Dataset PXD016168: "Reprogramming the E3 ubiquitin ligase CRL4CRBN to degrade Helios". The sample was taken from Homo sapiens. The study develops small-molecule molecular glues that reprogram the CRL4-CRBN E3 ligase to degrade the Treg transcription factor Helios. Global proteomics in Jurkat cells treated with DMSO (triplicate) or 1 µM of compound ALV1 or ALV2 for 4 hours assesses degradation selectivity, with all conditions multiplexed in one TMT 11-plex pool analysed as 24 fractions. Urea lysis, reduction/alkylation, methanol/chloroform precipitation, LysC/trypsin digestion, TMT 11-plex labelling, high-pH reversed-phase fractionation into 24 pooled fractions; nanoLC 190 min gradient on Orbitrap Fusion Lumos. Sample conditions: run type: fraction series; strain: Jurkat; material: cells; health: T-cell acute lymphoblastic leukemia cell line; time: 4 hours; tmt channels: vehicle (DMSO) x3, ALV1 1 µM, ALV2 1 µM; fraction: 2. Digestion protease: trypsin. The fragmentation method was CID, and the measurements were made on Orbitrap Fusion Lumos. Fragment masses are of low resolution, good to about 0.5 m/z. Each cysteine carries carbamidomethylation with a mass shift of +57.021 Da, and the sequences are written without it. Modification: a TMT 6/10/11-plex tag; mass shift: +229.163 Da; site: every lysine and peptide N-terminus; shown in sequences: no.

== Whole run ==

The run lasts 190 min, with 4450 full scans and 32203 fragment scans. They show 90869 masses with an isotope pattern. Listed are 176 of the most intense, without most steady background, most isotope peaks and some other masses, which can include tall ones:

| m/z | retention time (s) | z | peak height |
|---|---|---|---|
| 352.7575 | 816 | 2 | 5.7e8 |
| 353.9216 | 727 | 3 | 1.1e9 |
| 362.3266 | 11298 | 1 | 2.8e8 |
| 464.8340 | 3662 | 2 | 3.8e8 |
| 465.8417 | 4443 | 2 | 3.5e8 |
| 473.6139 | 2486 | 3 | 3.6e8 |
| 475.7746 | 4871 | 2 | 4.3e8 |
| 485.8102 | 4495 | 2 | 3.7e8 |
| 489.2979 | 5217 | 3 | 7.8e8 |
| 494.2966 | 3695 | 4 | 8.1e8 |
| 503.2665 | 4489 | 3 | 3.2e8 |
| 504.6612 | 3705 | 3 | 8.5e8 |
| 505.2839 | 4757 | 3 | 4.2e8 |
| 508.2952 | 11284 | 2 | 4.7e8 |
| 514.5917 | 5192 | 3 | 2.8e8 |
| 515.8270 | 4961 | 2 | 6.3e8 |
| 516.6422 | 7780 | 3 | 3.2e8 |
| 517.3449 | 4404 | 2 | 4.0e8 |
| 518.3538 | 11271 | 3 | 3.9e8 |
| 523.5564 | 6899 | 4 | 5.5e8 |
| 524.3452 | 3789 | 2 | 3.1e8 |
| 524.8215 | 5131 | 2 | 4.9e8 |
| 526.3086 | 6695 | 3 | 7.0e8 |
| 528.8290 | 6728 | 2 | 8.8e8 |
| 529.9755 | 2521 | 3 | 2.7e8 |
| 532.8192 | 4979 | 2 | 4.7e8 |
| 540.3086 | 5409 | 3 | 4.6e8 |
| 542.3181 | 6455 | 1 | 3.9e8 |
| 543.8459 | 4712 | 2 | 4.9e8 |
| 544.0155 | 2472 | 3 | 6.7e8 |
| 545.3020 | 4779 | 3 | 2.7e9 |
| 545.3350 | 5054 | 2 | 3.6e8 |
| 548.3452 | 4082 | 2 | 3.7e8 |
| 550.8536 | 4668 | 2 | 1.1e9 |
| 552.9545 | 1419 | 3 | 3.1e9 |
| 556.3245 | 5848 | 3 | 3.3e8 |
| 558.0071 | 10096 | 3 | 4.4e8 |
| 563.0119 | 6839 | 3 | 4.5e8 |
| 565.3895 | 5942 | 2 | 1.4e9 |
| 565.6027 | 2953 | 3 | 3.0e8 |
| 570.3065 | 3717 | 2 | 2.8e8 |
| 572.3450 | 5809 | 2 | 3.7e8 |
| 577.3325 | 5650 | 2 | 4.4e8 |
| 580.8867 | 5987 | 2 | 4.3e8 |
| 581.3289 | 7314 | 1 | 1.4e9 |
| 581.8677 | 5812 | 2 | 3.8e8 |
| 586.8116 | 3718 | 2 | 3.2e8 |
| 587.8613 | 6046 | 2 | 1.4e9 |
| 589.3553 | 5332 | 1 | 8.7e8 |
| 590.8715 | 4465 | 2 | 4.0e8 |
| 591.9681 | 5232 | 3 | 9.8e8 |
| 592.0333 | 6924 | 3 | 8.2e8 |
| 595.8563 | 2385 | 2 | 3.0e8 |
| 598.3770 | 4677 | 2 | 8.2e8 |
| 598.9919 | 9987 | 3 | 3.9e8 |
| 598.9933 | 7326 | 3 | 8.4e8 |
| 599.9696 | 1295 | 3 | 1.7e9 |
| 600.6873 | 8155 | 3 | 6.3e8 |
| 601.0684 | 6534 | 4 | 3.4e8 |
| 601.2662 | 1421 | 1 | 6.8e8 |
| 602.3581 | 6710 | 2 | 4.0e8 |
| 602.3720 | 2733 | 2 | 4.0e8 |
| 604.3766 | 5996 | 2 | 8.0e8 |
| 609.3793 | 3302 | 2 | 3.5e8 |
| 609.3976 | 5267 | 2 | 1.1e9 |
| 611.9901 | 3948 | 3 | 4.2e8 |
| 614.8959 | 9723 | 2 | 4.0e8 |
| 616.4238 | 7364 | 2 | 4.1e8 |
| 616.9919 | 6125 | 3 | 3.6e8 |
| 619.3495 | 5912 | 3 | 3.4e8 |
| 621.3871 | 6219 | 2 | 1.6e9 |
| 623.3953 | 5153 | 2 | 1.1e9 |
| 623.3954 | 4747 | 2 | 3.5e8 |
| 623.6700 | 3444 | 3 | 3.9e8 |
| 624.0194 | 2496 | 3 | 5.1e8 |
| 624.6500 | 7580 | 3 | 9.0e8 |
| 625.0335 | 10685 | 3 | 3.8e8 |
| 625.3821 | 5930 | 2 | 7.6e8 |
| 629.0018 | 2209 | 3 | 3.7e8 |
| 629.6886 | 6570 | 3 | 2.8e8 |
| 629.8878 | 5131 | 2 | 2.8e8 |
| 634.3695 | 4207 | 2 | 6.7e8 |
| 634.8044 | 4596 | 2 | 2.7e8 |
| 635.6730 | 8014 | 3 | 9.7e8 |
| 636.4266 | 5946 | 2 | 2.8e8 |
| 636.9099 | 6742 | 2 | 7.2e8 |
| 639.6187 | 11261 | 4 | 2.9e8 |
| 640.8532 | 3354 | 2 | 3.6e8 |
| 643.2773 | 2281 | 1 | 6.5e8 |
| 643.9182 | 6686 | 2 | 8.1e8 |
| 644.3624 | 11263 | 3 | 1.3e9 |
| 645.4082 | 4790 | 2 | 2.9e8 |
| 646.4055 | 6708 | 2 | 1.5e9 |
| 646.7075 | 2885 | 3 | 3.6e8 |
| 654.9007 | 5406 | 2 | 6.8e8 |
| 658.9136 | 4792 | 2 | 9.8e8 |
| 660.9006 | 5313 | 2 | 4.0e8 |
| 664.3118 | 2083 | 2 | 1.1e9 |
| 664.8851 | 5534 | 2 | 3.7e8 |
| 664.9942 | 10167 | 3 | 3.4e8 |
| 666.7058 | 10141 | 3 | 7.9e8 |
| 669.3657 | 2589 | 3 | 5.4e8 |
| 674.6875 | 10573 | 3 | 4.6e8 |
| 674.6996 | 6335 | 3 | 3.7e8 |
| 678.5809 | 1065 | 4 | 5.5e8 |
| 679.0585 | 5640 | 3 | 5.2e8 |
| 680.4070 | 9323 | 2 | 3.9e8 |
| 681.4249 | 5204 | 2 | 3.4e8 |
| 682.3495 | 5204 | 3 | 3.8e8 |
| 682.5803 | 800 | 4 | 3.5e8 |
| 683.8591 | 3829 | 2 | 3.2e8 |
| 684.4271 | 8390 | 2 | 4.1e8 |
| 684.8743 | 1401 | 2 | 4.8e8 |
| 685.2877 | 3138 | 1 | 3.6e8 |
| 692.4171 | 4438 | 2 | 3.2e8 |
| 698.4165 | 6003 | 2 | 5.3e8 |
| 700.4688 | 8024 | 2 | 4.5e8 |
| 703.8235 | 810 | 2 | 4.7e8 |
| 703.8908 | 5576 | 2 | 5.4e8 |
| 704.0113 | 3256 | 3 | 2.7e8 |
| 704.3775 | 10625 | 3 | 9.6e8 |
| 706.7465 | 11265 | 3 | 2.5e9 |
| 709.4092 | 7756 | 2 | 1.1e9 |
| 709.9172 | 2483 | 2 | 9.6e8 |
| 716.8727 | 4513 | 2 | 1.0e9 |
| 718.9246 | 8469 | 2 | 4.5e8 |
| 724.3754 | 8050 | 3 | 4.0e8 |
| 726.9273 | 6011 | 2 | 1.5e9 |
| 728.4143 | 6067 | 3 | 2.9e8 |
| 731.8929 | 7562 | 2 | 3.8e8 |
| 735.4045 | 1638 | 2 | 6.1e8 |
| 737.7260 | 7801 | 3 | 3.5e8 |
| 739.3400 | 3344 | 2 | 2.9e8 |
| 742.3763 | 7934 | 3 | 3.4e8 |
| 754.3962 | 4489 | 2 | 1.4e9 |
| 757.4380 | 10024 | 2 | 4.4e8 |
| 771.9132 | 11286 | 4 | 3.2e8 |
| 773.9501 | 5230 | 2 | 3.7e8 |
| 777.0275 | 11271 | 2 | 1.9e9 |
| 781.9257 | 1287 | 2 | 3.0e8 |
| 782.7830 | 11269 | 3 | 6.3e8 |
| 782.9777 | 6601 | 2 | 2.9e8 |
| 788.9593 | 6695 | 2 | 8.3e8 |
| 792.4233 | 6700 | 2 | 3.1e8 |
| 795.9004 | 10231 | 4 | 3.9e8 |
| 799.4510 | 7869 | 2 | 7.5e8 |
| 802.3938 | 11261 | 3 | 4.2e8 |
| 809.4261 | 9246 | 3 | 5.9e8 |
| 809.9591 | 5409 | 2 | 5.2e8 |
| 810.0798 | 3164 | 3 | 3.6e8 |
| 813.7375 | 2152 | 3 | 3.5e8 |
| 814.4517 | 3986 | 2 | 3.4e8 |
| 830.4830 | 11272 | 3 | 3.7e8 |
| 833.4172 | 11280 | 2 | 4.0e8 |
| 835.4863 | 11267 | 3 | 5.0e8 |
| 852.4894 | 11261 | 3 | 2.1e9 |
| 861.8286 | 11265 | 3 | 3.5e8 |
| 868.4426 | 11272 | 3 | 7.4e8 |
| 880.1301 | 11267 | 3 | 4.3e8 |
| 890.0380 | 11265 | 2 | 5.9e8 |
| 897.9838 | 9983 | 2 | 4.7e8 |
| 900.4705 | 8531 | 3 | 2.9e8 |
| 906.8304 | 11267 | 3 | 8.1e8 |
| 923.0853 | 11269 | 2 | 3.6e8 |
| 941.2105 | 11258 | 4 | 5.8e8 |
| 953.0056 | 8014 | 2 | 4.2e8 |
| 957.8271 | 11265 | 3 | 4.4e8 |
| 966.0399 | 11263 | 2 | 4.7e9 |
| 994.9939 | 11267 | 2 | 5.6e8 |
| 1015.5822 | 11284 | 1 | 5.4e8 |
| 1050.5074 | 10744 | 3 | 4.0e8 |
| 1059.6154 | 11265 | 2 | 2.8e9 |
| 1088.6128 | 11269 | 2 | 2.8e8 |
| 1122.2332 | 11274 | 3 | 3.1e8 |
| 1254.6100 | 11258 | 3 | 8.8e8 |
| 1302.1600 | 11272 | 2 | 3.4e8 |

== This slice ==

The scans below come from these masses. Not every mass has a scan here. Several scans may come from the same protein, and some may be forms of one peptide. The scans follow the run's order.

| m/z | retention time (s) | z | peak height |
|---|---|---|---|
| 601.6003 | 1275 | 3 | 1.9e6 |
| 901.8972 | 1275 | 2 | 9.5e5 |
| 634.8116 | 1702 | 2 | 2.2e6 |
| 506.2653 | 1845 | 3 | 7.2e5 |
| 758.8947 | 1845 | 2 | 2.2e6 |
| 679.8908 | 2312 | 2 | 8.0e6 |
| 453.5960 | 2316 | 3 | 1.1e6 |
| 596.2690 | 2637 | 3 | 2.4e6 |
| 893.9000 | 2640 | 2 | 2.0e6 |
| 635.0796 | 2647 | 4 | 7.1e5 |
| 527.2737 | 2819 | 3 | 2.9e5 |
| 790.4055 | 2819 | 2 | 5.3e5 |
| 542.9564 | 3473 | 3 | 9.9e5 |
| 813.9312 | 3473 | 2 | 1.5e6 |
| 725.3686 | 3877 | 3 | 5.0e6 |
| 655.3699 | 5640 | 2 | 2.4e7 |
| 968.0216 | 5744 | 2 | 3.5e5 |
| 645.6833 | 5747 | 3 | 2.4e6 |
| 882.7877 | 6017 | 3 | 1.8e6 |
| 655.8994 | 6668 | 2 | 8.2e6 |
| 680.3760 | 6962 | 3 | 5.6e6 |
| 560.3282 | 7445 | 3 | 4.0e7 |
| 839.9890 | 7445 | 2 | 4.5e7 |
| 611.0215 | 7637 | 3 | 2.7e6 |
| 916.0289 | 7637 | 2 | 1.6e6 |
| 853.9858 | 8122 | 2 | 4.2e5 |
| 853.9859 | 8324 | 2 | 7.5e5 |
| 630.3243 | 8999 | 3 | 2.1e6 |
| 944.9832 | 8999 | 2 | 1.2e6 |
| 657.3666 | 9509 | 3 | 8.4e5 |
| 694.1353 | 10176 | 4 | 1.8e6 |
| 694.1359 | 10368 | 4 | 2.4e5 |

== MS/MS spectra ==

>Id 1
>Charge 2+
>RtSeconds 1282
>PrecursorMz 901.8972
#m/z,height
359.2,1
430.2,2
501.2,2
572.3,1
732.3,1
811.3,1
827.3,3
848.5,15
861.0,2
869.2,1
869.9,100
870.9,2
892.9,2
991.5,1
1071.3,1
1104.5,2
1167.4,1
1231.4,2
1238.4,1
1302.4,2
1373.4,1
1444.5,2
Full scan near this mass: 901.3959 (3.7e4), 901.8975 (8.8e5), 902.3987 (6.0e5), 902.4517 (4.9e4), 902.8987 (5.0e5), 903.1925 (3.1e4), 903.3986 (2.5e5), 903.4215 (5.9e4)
Proposed sequence: EAAACTSALCCM[Oxidation]GR
ID confidence: very likely, 90%
Next best: none found
Peak labels:
b1 +E 359.2
b2 +A 430.2
b3 +A 501.2
b4 +A 572.3
b5 +C 732.3
b8 +TSA 991.5
b9 +L 1104.5

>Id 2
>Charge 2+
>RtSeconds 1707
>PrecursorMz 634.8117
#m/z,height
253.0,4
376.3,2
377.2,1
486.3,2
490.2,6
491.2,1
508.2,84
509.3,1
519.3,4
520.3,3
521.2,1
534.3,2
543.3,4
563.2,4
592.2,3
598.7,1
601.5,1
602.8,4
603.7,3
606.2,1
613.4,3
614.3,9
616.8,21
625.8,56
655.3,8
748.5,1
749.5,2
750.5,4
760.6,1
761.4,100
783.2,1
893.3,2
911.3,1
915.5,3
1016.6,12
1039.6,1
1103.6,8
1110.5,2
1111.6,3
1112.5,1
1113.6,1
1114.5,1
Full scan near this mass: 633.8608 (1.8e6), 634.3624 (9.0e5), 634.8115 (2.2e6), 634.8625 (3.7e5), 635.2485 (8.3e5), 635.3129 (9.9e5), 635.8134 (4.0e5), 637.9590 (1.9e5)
Proposed sequence: QQQFPGTSM[Oxidation]
ID confidence: near certain, 99%
Next best: none found
Peak labels:
y2 +SM[Oxidation] 253.0
y5 +PGT 508.2
y6 +F 655.3
b3 +QQQ 614.3
b4 +F 761.4
b6 +PG 915.5
b7 +T 1016.6
b8 +S 1103.6
y5-H2O 490.2
parent-H2O^2 625.8
y5-H2O M+1 491.2
y5 M+1 509.3

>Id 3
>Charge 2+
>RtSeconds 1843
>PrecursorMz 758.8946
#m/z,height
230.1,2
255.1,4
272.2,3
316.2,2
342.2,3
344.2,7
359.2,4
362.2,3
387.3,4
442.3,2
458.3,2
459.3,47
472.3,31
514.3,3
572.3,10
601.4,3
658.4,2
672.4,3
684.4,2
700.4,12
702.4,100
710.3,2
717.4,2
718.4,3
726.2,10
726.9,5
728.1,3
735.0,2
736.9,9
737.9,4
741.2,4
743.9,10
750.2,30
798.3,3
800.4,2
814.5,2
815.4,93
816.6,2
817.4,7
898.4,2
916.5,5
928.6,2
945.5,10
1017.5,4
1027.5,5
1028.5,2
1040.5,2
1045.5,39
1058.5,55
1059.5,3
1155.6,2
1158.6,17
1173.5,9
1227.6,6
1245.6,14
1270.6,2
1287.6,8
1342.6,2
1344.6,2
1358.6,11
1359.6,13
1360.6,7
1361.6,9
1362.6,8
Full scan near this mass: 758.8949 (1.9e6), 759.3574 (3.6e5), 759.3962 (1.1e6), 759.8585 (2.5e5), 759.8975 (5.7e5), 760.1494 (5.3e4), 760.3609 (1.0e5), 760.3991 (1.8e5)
Proposed sequence: NDLQDTEISPR
ID confidence: near certain, 99%
Next best: none found
Peak labels:
y2 +PR 272.2
y3 +S 359.2
y4 +I 472.3
y5 +E 601.4
y6 +T 702.4
y7 +D 817.4
y8 +Q 945.5
y9 +L 1058.5
y10 +D 1173.5
b1 +N 344.2
b2 +D 459.3
b3 +L 572.3
b4 +Q 700.4
b5 +D 815.4
b6 +T 916.5
b7 +E 1045.5
b8 +I 1158.6
b9 +S 1245.6
b10 +P 1342.6
y2-NH3 255.1
y3-NH3 342.2
y6-H2O 684.4
y9-H2O 1040.5
y10-H2O 1155.6
b5-NH3 798.3
b6-H2O 898.4
b7-H2O 1027.5
b9-H2O 1227.6
a1 316.2
a4 672.4
a7 1017.5
parent-H2O^2 750.2
b5 M+1 816.6
y9 M+1 1059.5

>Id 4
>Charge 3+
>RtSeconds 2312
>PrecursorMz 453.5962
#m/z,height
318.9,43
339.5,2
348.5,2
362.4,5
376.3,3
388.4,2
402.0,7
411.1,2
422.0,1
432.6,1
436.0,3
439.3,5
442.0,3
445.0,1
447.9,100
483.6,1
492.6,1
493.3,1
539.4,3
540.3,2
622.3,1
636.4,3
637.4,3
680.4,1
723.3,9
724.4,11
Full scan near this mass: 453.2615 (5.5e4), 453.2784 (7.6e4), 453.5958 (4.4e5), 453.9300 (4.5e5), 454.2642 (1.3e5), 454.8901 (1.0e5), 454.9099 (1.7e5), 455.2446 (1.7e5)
Proposed sequence: YTAGTPYK
ID confidence: very likely, 95%
Next best: none found
Peak labels:
y1 +K 376.3
y2 +Y 539.4
y3 +P 636.4
y3^2 318.9
b4 622.3
b5 +T 723.3
parent-H2O^3 447.9

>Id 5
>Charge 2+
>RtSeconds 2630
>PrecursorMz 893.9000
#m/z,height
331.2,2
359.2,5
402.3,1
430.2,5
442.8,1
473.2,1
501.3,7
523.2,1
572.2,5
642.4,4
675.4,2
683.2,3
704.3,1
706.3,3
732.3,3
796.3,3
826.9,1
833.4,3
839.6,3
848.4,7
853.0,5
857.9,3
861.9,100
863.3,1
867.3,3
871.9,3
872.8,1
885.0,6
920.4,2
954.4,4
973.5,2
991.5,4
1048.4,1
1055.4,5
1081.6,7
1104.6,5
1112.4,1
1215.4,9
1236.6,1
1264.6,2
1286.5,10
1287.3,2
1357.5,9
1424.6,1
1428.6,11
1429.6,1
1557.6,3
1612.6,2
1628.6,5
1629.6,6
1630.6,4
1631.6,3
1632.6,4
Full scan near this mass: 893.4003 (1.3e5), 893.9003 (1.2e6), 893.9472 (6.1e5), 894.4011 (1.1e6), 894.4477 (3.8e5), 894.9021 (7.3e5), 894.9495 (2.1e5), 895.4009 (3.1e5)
Compared with scan 1, this peptide measures about 15.99 Da lighter. Shared peaks include that scan's b1, b2, b3, b4, b5, b8 and b9.
Proposed sequence: EAAACTSALCCMGR
ID confidence: near certain, 99%
Next best: none found
Peak labels:
y4 523.2
y5 +C 683.2
y6 +L 796.3
y7 +A 867.3
y8 +S 954.4
y9 +T 1055.4
y10 +C 1215.4
y11 +A 1286.5
y12 +A 1357.5
y13 +A 1428.6
b1 +E 359.2
b2 +A 430.2
b3 +A 501.3
b4 +A 572.2
b5 +C 732.3
b6 +T 833.4
b7 +S 920.4
b8 +A 991.5
b9 +L 1104.6
b10 +C 1264.6
b11 +C 1424.6
a1 331.2
a2 402.3
a3 473.2
parent-H2O^2 885.0
y11 M+1 1287.3
y13 M+1 1429.6

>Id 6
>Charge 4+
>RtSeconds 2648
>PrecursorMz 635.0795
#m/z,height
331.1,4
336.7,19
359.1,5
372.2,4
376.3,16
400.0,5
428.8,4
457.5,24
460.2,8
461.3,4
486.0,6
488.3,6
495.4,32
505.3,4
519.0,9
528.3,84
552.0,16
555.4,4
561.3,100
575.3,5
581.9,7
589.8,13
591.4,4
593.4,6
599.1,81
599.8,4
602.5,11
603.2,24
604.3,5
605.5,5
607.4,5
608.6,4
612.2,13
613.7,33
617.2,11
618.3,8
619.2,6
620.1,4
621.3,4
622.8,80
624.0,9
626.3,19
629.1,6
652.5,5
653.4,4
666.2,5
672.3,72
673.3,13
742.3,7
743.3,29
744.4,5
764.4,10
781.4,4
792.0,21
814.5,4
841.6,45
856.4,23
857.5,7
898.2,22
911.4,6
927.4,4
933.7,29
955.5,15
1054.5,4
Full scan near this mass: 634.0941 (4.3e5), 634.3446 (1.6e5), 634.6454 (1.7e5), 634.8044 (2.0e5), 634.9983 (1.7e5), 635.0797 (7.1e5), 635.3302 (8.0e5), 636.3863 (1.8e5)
Proposed sequence: SGYHQSASEHGLVVIAPDTSPR
ID confidence: very likely, 90%
Next best: none found
Peak labels:
y3 +SPR 359.1
y4 +T 460.2
y5 +D 575.3
y6 +P 672.3
y6^2 336.7
y7 +A 743.3
y8 +I 856.4
y9 +V 955.5
y10 +V 1054.5
b12^2 742.3
b12^3 495.4
b13^2 +V 792.0
b14^2 +V 841.6
b14^3 561.3
b15^2 +I 898.2
b15^3 599.1
b16^2 +A 933.7
b16^3 622.8
y6 M+1 673.3
y7 M+1 744.4
y8 M+1 857.5

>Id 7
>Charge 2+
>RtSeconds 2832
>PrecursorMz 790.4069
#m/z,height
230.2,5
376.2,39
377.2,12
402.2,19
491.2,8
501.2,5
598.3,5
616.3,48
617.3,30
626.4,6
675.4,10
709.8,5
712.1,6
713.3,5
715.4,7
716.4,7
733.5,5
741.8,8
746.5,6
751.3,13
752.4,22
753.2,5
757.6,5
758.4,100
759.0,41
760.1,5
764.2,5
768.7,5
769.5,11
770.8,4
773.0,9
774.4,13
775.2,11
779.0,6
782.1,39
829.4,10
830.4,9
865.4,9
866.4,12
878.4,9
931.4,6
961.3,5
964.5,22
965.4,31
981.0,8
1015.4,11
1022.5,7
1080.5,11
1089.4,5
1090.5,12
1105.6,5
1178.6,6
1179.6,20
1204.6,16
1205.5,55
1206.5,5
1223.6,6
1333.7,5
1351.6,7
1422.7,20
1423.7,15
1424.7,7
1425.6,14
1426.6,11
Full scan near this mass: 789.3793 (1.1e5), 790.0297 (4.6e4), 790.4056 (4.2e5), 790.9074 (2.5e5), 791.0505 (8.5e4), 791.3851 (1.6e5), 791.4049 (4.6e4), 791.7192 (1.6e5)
Proposed sequence: GDVDVNMEDK
ID confidence: near certain, 99%
Next best: none found
Peak labels:
y1 +K 376.2
y2 +D 491.2
y4 +ME 751.3
y5 +N 865.4
y6 +V 964.5
y8 +VD 1178.6
b2 +GD 402.2
b3 +V 501.2
b4 +D 616.3
b5 +V 715.4
b6 +N 829.4
b8 +ME 1089.4
b9 +D 1204.6
y4-H2O 733.5
b4-H2O 598.3
y1 M+1 377.2

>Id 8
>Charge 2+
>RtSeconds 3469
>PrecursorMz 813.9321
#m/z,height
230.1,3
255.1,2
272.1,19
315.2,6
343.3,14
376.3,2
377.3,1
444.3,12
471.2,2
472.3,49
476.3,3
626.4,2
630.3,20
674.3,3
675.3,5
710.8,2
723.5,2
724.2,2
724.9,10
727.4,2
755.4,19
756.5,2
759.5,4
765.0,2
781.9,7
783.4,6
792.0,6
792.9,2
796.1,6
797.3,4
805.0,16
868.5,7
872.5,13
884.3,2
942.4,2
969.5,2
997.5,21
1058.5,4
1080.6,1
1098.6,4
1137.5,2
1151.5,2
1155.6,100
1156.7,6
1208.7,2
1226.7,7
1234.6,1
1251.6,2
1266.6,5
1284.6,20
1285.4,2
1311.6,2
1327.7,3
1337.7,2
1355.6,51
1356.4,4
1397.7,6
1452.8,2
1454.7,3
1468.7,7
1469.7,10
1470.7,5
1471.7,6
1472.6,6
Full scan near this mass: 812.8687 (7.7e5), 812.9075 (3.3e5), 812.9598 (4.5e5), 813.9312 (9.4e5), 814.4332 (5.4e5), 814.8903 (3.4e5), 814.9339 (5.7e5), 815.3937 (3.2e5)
Proposed sequence: LEPGELETQEPR
ID confidence: near certain, 99%
Next best: none found
Peak labels:
y2 +PR 272.1
y5 +TQE 630.3
y6 +E 759.5
y7 +L 872.5
y9 +GE 1058.5
y10 +P 1155.6
y11 +E 1284.6
b1 +L 343.3
b2 +E 472.3
b4 +PG 626.4
b5 +E 755.4
b6 +L 868.5
b7 +E 997.5
b8 +T 1098.6
b9 +Q 1226.7
b10 +E 1355.6
b11 +P 1452.8
y2-NH3 255.1
y10-H2O 1137.5
y11-H2O 1266.6
b8-H2O 1080.6
b9-H2O 1208.7
b10-H2O 1337.7
a1 315.2
a2 444.3
a5 727.4
a10 1327.7
parent-H2O^2 805.0
b5 M+1 756.5
y10 M+1 1156.7
y11 M+1 1285.4

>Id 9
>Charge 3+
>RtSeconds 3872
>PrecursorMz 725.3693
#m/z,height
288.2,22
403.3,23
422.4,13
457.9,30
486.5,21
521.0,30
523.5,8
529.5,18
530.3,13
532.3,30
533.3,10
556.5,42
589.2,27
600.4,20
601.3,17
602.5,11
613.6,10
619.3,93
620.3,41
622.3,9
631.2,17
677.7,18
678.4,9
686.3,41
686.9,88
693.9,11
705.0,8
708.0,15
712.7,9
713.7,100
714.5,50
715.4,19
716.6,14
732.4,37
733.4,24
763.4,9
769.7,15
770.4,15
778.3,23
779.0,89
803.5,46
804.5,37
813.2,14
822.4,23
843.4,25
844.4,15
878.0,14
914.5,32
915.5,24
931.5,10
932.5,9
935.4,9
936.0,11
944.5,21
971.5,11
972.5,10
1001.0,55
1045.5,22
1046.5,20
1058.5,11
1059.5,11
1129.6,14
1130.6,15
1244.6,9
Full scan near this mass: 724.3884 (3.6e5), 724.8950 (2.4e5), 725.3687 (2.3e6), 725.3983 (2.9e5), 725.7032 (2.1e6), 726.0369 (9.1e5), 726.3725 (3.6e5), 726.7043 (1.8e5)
Proposed sequence: EQLDQAGSANQALSEDIR
ID confidence: near certain, 99%
Next best: none found
Peak labels:
y2 +IR 288.2
y3 +D 403.3
y4 +E 532.3
y5 +S 619.3
y6 +L 732.4
y7 +A 803.5
y8 +Q 931.5
y9 +N 1045.5
y9^2 523.5
y12^2 +GSA 631.2
b3 +EQL 600.4
b5 +DQ 843.4
b6 +A 914.5
b7 +G 971.5
b8 +S 1058.5
b9 +A 1129.6
b11^2 +NQ 686.3
b13^2 +AL 778.3
b9-H2O^2 556.5
b10-H2O^2 613.6
y4 M+1 533.3
y5 M+1 620.3
b6 M+1 915.5

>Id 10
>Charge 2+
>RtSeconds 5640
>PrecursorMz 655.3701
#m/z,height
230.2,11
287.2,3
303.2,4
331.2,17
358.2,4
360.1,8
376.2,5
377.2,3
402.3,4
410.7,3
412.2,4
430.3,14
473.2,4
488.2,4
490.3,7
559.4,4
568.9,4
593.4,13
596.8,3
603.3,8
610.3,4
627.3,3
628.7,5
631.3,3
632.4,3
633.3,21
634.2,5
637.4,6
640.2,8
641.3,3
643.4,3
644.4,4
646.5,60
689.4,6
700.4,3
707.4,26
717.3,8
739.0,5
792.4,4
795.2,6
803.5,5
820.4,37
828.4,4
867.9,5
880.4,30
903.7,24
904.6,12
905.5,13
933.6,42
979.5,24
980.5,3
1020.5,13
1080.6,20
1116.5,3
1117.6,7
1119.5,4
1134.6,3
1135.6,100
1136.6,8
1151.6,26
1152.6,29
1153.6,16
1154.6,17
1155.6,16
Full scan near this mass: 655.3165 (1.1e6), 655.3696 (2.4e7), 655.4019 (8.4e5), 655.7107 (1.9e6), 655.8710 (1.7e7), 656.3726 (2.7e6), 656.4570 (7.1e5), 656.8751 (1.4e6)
Proposed sequence: TVYNLLSDR
ID confidence: near certain, 99%
Next best: none found
Peak labels:
y3 +SDR 377.2
y5 +LL 603.3
y6 +N 717.3
y7 +Y 880.4
y8 +V 979.5
b1 +T 331.2
b2 +V 430.3
b3 +Y 593.4
b4 +N 707.4
b5 +L 820.4
b6 +L 933.6
b7 +S 1020.5
b8 +D 1135.6
y3-NH3 360.1
y4-NH3 473.2
y6-NH3 700.4
b2-H2O 412.2
b4-H2O 689.4
b5-NH3 803.5
b8-H2O 1117.6
a1 303.2
a2 402.3
a5 792.4
a6 905.5
parent-H2O^2 646.5
y8 M+1 980.5
b8 M+1 1136.6

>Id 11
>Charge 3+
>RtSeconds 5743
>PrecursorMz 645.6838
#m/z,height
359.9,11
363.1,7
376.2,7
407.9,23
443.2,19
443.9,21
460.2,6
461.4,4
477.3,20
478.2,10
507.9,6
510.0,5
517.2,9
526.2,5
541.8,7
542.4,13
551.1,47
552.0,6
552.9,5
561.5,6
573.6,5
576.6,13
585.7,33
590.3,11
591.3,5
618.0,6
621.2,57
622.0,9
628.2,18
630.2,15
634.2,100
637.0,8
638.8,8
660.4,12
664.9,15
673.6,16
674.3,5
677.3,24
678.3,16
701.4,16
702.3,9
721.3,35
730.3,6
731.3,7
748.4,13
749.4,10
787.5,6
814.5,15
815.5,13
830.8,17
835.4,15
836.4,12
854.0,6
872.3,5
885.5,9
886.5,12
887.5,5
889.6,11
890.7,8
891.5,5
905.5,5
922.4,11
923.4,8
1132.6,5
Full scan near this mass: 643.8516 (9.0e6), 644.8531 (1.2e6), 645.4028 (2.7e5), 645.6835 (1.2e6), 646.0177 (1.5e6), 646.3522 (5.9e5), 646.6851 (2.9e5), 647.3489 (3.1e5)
Proposed sequence: GLTEALAQSSASLNSTR
ID confidence: near certain, 99%
Next best: none found
Peak labels:
y3 +STR 363.1
y4 +N 477.3
y5 +L 590.3
y6 +S 677.3
y7 +A 748.4
y8 +S 835.4
y9 +S 922.4
y11^2 +AQ 561.5
y12^2 +L 618.0
b5 701.4
b6 +L 814.5
b7 +A 885.5
b9^2 +QS 551.1
b12^2 +SAS 673.6
y4-NH3 460.2
y6-NH3 660.4
y7-NH3 731.3
b9-H2O^2 541.8
b10-H2O^2 585.7
b11-H2O^2 621.2
b13-H2O^2 721.3
y5 M+1 591.3
b5 M+1 702.3

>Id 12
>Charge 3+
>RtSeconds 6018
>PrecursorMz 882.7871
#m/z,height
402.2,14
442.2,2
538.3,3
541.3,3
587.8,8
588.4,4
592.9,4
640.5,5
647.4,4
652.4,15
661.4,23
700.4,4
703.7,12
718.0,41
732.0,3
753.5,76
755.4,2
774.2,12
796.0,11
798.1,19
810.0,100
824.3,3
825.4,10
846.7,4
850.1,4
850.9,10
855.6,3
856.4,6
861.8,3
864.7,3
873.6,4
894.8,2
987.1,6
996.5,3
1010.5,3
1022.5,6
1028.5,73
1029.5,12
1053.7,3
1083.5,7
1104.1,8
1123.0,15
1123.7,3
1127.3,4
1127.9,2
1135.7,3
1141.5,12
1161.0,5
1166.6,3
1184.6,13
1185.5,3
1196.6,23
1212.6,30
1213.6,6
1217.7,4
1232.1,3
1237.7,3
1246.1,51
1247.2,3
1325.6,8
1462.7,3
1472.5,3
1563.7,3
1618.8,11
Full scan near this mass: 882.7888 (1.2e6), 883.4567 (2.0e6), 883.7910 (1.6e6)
Proposed sequence: GDPQQQSITHIAIPQEAYNAVH
ID confidence: near certain, 99%
Next best: none found
Peak labels:
y9 1028.5
y10 +I 1141.5
y11 +A 1212.6
y12 +I 1325.6
y13 +H 1462.7
y13^2 732.0
y14 +T 1563.7
y20^2 1123.0
b2 +GD 402.2
b5 +PQQ 755.4
b8 +QSI 1083.5
b9 +T 1184.6
b10^2 +H 661.4
b11^2 +I 718.0
b12^2 +A 753.5
b13 +I 1618.8
b13^2 810.0
b16^2 +PQE 987.1
b17^2 +A 1022.5
b18^2 +Y 1104.1
b19^2 +N 1161.0
b20^2 +A 1196.6
b21^2 +V 1246.1
b9-H2O 1166.6
b10-H2O^2 652.4
y9 M+1 1029.5
b9 M+1 1185.5
y11 M+1 1213.6

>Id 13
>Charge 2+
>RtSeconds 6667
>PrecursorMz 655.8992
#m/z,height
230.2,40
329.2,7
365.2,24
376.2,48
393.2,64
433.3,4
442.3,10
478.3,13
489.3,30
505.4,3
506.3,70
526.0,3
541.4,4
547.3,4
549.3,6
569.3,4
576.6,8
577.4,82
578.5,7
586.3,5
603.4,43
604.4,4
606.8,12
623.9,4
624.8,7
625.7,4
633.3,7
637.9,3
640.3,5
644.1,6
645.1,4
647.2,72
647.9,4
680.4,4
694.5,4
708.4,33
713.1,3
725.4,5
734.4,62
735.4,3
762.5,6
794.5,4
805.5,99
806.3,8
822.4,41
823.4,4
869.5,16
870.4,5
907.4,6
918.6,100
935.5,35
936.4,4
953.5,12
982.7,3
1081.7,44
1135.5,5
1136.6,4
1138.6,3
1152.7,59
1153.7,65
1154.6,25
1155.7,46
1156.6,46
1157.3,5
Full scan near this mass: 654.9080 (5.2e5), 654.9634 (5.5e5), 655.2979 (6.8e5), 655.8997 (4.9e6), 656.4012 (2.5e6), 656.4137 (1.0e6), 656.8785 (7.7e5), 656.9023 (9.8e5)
Proposed sequence: YLAMNLK
ID confidence: near certain, 99%
Next best: none found
Peak labels:
y1 +K 376.2
y2 +L 489.3
y3 +N 603.4
y4 +M 734.4
y5 +A 805.5
y6 +L 918.6
b1 +Y 393.2
b2 +L 506.3
b3 +A 577.4
b4 +M 708.4
b5 +N 822.4
b6 +L 935.5
y3-NH3 586.3
a1 365.2
a2 478.3
a3 549.3
a4 680.4
a5 794.5
parent-H2O^2 647.2
b3 M+1 578.5
y3 M+1 604.4
y4 M+1 735.4
y5 M+1 806.3
b5 M+1 823.4
b6 M+1 936.4

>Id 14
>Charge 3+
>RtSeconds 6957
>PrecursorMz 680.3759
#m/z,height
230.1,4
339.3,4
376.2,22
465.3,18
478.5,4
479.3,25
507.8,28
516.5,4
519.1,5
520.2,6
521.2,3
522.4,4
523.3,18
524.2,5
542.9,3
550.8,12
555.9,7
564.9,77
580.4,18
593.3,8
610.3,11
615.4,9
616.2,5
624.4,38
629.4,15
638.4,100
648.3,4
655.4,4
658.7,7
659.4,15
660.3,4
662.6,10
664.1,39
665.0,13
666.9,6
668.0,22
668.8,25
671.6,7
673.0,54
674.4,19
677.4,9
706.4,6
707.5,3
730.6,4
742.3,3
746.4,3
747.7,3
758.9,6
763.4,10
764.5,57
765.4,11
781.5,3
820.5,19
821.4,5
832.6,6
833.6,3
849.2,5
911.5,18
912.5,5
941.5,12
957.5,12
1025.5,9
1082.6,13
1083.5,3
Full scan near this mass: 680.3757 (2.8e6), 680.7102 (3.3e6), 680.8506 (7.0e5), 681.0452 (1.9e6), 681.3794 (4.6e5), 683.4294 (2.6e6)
Proposed sequence: LYSIGGHGNFSPGFK
ID confidence: near certain, 99%
Next best: none found
Peak labels:
y1 +K 376.2
y2 +F 523.3
y3 +G 580.4
y4 +P 677.4
y4^2 339.3
y5 +S 764.5
y6 +F 911.5
y7 +N 1025.5
y8 +G 1082.6
y9^2 +H 610.3
b3 +LYS 593.3
b4 +I 706.4
b5 +G 763.4
b6 +G 820.5
b7 +H 957.5
b7^2 479.3
b8^2 +G 507.8
b9^2 +N 564.9
b10^2 +F 638.4
b12^2 +SP 730.6
b14^2 +GF 832.6
y4-H2O 659.4
b10-H2O^2 629.4
b11-H2O^2 673.0
parent-H2O^3 674.4
y2 M+1 524.2
b4 M+1 707.5
y5 M+1 765.4
b6 M+1 821.4
y6 M+1 912.5
y8 M+1 1083.5

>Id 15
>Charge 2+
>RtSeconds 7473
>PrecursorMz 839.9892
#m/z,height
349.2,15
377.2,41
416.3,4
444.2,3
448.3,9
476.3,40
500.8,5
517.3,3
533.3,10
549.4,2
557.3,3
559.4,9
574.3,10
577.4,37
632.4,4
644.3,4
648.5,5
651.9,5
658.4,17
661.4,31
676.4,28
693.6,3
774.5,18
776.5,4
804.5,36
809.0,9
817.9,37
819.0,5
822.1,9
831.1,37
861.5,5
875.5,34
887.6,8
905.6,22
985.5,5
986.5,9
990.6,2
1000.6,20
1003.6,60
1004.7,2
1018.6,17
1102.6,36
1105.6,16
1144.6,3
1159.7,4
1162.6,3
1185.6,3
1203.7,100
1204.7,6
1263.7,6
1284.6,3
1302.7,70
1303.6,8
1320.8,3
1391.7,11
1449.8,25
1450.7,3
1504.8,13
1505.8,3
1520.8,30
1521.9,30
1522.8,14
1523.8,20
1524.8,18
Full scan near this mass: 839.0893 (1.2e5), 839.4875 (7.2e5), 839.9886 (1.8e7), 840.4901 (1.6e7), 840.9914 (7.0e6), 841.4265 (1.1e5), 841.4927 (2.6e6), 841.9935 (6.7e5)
Proposed sequence: FVTVQTISGTGALR
ID confidence: near certain, 99%
Next best: none found
Peak labels:
y4 416.3
y5 +T 517.3
y6 +G 574.3
y7 +S 661.4
y8 +I 774.5
y9 +T 875.5
y10 +Q 1003.6
y11 +V 1102.6
y12 +T 1203.7
y13 +V 1302.7
y13^2 651.9
b1 +F 377.2
b2 +V 476.3
b3 +T 577.4
b4 +V 676.4
b5 +Q 804.5
b6 +T 905.6
b7 +I 1018.6
b8 +S 1105.6
b9 +G 1162.6
b10 +T 1263.7
b11 +G 1320.8
b12 +A 1391.7
b13 +L 1504.8
y6-NH3 557.3
y7-NH3 644.3
y10-H2O 985.5
y10-NH3 986.5
y12-H2O 1185.6
b3-H2O 559.4
b4-H2O 658.4
b6-H2O 887.6
b7-H2O 1000.6
b9-H2O 1144.6
a1 349.2
a2 448.3
a3 549.4
a4 648.5
a5 776.5
a7 990.6
parent-H2O^2 831.1
y10 M+1 1004.7
y12 M+1 1204.7
y13 M+1 1303.6
b13 M+1 1505.8

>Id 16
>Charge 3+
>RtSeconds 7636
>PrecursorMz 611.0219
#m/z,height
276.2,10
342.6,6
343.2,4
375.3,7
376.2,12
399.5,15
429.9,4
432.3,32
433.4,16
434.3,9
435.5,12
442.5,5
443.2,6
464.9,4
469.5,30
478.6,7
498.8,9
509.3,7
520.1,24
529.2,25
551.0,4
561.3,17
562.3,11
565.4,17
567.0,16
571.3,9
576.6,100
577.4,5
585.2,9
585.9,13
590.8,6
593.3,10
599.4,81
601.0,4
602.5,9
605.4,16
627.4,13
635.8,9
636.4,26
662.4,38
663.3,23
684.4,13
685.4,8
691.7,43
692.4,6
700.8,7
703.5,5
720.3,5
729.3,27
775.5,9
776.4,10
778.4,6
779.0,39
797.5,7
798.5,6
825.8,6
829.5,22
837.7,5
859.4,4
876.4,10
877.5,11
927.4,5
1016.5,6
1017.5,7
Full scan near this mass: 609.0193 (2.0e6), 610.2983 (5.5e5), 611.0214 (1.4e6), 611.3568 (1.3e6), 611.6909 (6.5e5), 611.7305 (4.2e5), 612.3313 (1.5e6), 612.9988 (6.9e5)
Proposed sequence: QNVLLSATLTEGVTR
ID confidence: near certain, 99%
Next best: none found
Peak labels:
y2 +TR 276.2
y3 +V 375.3
y4 +G 432.3
y5 +E 561.3
y6 +T 662.4
y7 +L 775.5
y8 +T 876.4
b3 +QNV 571.3
b4 +L 684.4
b5 +L 797.5
b8^2 +SAT 529.2
b10^2 +LT 635.8
b13^2 +EGV 778.4
y10-H2O 1016.5
b7-H2O^2 469.5
b9-H2O^2 576.6
b11-H2O^2 691.7
parent-H2O^3 605.4

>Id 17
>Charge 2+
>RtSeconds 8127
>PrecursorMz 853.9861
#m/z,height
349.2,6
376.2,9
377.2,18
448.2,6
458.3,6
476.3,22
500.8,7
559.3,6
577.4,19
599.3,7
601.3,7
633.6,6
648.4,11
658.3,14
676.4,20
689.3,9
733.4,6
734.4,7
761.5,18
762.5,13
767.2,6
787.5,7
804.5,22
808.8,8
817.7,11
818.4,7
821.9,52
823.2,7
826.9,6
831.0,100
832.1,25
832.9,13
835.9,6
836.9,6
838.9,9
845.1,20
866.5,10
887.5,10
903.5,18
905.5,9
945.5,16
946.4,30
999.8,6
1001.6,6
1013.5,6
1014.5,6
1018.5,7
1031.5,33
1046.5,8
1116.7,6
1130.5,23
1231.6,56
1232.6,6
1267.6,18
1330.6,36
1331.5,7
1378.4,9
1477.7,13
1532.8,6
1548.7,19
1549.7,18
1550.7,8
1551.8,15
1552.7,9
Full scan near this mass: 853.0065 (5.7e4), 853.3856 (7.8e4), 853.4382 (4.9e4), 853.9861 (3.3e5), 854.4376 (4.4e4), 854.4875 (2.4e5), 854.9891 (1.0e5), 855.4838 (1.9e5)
Compared with scan 15, this peptide measures about 27.99 Da heavier. The peaks in common include that scan's b1, b2, b3, b4, b5, b6 and b7. Shifted by that mass: that scan's b13 to 1532.8, y7 to 689.3, y9 to 903.5, y10 to 1031.5, y11 to 1130.5.
Proposed sequence: FVTVQTIS[Formyl]GTGALR
ID confidence: likely, 75%
Next best: FVTVQTISGT[Formyl]GALR [long shot, 15%]
These differ only in where the modification sits.
Peak labels for the leading candidate:
y7 689.3
y9 +TI 903.5
y10 +Q 1031.5
y11 +V 1130.5
y12 +T 1231.6
y13 +V 1330.6
b1 +F 377.2
b2 +V 476.3
b3 +T 577.4
b4 +V 676.4
b5 +Q 804.5
b6 +T 905.5
b7 +I 1018.5
b13 1532.8
y10-H2O 1013.5
b2-H2O 458.3
b3-H2O 559.3
b4-H2O 658.3
b5-NH3 787.5
b6-H2O 887.5
b7-NH3 1001.6
b8-NH3 1116.7
a1 349.2
a2 448.2
a4 648.4
parent-H2O^2 845.1
y12 M+1 1232.6
y13 M+1 1331.5

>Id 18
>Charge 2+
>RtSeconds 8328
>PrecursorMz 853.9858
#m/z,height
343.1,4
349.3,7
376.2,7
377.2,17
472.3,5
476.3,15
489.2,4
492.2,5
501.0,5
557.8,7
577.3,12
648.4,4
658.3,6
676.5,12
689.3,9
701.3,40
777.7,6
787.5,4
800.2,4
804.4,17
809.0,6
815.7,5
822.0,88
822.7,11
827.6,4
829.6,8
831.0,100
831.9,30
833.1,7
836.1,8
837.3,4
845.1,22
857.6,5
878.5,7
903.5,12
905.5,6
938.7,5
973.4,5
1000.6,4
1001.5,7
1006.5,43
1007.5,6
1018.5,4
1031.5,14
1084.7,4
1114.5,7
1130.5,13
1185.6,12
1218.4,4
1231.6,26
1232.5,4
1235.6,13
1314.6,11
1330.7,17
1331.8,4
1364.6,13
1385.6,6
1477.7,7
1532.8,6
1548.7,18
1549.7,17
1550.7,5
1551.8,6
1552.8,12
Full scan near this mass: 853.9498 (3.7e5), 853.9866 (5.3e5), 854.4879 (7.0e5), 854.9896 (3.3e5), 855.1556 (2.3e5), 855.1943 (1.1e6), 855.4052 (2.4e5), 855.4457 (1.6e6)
Against scan 15, the neutral mass is about 27.99 Da heavier. Shared peaks include scan 15's b1, b2, b3, b4, b5, b6 and b7. Shifted by that mass: that scan's b13 to 1532.8, y7 to 689.3, y9 to 903.5, y10 to 1031.5, y11 to 1130.5.
Proposed sequence: FVTVQTIS[Formyl]GTGALR
ID confidence: toss-up, 60%
Next best: FVTVQTISGT[Formyl]GALR [long shot, 25%]
These differ only in where the modification sits.
Peak labels for the leading candidate:
y7 689.3
y9 +TI 903.5
y10 +Q 1031.5
y11 +V 1130.5
y12 +T 1231.6
y13 +V 1330.7
b1 +F 377.2
b2 +V 476.3
b3 +T 577.3
b4 +V 676.5
b5 +Q 804.4
b6 +T 905.5
b7 +I 1018.5
b13 1532.8
b4-H2O 658.3
b5-NH3 787.5
b7-H2O 1000.6
b7-NH3 1001.5
a1 349.3
a4 648.4
parent-H2O^2 845.1
y12 M+1 1232.5

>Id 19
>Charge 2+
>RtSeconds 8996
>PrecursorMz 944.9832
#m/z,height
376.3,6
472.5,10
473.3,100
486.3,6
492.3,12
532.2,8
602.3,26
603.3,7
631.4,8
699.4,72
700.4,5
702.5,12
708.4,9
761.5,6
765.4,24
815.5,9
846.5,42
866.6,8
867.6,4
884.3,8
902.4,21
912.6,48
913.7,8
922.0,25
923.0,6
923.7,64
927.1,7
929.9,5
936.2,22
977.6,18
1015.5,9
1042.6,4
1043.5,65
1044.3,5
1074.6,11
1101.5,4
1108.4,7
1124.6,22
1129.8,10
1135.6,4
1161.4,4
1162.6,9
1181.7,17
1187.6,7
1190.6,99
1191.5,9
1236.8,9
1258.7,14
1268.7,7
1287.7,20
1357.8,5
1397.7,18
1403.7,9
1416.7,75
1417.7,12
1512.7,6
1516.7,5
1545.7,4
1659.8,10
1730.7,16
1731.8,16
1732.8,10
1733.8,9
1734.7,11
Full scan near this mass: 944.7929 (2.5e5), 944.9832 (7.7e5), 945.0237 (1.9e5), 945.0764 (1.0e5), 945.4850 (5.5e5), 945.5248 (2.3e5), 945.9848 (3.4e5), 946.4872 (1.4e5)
Proposed sequence: NEEYFMFPEPK
ID confidence: near certain, 99%
Next best: none found
Peak labels:
y1 +K 376.3
y4 +PEP 699.4
y5 +F 846.5
y6 +M 977.6
y7 +F 1124.6
y8 +Y 1287.7
y10 +EE 1545.7
b4 765.4
b5 +F 912.6
b6 +M 1043.5
b7 +F 1190.6
a6 1015.5
a7 1162.6
y2 or b2 473.3
b3 or y3 602.3
y9 or b9 1416.7
parent-H2O^2 936.2
y4 M+1 700.4
b5 M+1 913.7
b6 M+1 1044.3
b7 M+1 1191.5

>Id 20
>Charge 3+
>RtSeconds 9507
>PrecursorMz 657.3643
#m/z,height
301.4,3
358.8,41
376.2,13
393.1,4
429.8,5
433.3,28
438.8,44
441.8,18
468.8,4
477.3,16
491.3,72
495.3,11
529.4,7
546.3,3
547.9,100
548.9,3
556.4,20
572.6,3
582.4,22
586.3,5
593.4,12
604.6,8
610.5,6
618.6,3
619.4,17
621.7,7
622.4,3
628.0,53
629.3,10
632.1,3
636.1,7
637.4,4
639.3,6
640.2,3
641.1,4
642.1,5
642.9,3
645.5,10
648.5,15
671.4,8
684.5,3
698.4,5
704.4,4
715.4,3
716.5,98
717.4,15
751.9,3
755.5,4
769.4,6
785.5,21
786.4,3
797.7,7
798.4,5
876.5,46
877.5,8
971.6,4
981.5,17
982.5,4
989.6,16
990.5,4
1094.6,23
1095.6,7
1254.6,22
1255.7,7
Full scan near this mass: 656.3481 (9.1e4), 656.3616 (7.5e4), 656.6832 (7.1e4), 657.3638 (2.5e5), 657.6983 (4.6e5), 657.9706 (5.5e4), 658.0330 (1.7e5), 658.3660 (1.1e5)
Proposed sequence: APICNPVLCPWGK
ID confidence: near certain, 99%
Next best: none found
Peak labels:
y1 +K 376.2
y2 +G 433.3
y3 +W 619.4
y4 +P 716.5
y4^2 358.8
y5 +C 876.5
y5^2 438.8
y6 +L 989.6
y6^2 495.3
y8^2 +PV 593.4
b4 671.4
b5 +N 785.5
b6^2 +P 441.8
b7 +V 981.5
b7^2 491.3
b8 +L 1094.6
b8^2 547.9
b9 +C 1254.6
b9^2 628.0
b11^2 +PW 769.4
y4-H2O 698.4
y4 M+1 717.4
b5 M+1 786.4
y5 M+1 877.5
b7 M+1 982.5
y6 M+1 990.5
b8 M+1 1095.6
b9 M+1 1255.7

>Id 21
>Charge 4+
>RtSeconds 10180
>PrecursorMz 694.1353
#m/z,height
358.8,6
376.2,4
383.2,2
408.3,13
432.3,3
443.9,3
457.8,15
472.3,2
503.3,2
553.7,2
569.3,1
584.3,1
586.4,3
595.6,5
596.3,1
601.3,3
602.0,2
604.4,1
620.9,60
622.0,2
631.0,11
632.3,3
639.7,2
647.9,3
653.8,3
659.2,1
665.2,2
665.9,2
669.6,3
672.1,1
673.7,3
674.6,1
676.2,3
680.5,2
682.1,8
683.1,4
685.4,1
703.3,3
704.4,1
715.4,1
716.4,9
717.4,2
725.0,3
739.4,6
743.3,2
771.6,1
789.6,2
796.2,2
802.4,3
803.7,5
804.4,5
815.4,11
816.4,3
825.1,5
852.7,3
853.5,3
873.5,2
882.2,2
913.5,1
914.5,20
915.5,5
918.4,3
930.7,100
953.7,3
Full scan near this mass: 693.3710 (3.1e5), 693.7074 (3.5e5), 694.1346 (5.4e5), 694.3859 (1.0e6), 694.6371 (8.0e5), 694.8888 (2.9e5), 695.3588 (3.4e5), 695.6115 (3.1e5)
Proposed sequence: IEPM[Oxidation]VVPGVEFEPMLIPHHK
ID confidence: near certain, 99%
Next best: none found
Peak labels:
y1 +K 376.2
y10^2 739.4
y12^2 +VE 853.5
y13^2 +G 882.2
y14^2 +P 930.7
y14^3 620.9
b2 +IE 472.3
b4 +PM[Oxidation] 716.4
b5 +V 815.4
b5^2 408.3
b6 +V 914.5
b6^2 457.8
b4 M+1 717.4
b5 M+1 816.4
b6 M+1 915.5

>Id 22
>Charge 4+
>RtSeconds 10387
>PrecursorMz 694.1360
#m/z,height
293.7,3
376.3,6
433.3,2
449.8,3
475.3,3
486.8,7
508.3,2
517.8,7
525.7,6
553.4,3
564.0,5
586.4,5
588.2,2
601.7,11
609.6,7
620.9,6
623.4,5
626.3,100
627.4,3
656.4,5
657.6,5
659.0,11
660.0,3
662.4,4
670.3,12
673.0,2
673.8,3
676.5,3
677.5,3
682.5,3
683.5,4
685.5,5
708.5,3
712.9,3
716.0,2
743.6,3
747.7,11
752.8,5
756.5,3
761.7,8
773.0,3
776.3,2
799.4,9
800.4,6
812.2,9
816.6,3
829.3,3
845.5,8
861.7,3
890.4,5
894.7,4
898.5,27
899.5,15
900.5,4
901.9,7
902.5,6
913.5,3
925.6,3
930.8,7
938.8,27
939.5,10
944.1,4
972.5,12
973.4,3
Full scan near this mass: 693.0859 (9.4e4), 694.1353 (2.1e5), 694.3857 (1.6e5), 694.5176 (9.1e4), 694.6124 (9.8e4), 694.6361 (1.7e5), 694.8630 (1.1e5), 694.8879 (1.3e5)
Proposed sequence: IEPMVVPGVEFEPM[Oxidation]LIPHHK
ID confidence: near certain, 99%
Next best: none found
Peak labels:
y1 +K 376.3
y11^2 812.2
y14^2 +PGV 938.8
y14^3 626.3
y15^3 +V 659.0
b5 799.4
b6 +V 898.5
y10^2 or y4 747.7
b6 M+1 899.5

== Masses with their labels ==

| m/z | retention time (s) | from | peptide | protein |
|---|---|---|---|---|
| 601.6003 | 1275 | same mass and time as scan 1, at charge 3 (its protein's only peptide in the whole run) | EAAACTSALCCM[Oxidation]GR | OAS3 (rests on one peptide) |
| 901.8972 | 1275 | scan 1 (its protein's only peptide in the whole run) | EAAACTSALCCM[Oxidation]GR | OAS3 (rests on one peptide) |
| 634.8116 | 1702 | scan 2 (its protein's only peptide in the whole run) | QQQFPGTSM[Oxidation] | RFXAP (rests on one peptide) |
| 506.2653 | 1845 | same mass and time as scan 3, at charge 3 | NDLQDTEISPR | RAD18 |
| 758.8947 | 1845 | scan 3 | NDLQDTEISPR | RAD18 |
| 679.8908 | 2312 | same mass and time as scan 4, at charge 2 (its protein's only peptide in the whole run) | YTAGTPYK | FAM168A (rests on one peptide) |
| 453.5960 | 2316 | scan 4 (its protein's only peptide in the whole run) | YTAGTPYK | FAM168A (rests on one peptide) |
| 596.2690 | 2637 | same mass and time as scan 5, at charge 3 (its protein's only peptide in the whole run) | EAAACTSALCCMGR | OAS3 (rests on one peptide) |
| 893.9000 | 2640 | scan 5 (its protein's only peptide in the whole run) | EAAACTSALCCMGR | OAS3 (rests on one peptide) |
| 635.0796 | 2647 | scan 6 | SGYHQSASEHGLVVIAPDTSPR | ESD |
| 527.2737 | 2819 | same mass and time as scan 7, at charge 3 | GDVDVNMEDK | PLCG2 |
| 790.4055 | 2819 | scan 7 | GDVDVNMEDK | PLCG2 |
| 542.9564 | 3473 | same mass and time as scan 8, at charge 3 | LEPGELETQEPR | CROCC |
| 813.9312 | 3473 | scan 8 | LEPGELETQEPR | CROCC |
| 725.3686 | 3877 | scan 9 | EQLDQAGSANQALSEDIR | CROCC |
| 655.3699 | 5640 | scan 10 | TVYNLLSDR | RAD18 |
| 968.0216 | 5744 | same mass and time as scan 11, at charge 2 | GLTEALAQSSASLNSTR | CROCC |
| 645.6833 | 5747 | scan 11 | GLTEALAQSSASLNSTR | CROCC |
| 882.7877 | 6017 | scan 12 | GDPQQQSITHIAIPQEAYNAVH | QRICH1 |
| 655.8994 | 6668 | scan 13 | YLAMNLK | EIF2AK4 |
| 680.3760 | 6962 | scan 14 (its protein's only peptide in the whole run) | LYSIGGHGNFSPGFK | KLHL11 (rests on one peptide) |
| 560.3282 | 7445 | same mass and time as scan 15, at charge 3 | FVTVQTISGTGALR | GOT2 |
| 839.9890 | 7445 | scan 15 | FVTVQTISGTGALR | GOT2 |
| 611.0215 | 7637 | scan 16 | QNVLLSATLTEGVTR | DDX31 |
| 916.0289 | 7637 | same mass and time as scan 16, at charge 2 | QNVLLSATLTEGVTR | DDX31 |
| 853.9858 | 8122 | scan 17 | FVTVQTIS[Formyl]GTGALR (site uncertain) | GOT2 |
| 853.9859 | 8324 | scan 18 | FVTVQTIS[Formyl]GTGALR (site uncertain) | GOT2 |
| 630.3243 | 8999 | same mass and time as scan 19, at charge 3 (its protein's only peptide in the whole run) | NEEYFMFPEPK | MELK (rests on one peptide) |
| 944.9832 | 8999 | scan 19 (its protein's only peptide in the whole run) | NEEYFMFPEPK | MELK (rests on one peptide) |
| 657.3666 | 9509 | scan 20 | APICNPVLCPWGK | ESD |
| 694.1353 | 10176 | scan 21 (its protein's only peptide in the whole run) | IEPM[Oxidation]VVPGVEFEPMLIPHHK | DDHD2 (rests on one peptide) |
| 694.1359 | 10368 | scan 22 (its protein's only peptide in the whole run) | IEPMVVPGVEFEPM[Oxidation]LIPHHK | DDHD2 (rests on one peptide) |

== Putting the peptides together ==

- Scans 3 and 10: 2 peptides of E3 ubiquitin-protein ligase RAD18 (RAD18, Q9NS91). These scans cover residues 246-254 and 463-473 of its 495 residues.
- Scans 6 and 20: 2 peptides of S-formylglutathione hydrolase (ESD, P10768). These scans cover residues 65-86 and 173-185 of its 282 residues.
- Scans 8, 9 and 11: 3 peptides of Rootletin (CROCC, Q5TZA2). These scans cover residues 124-135, 241-258 and 1730-1746 of its 2017 residues.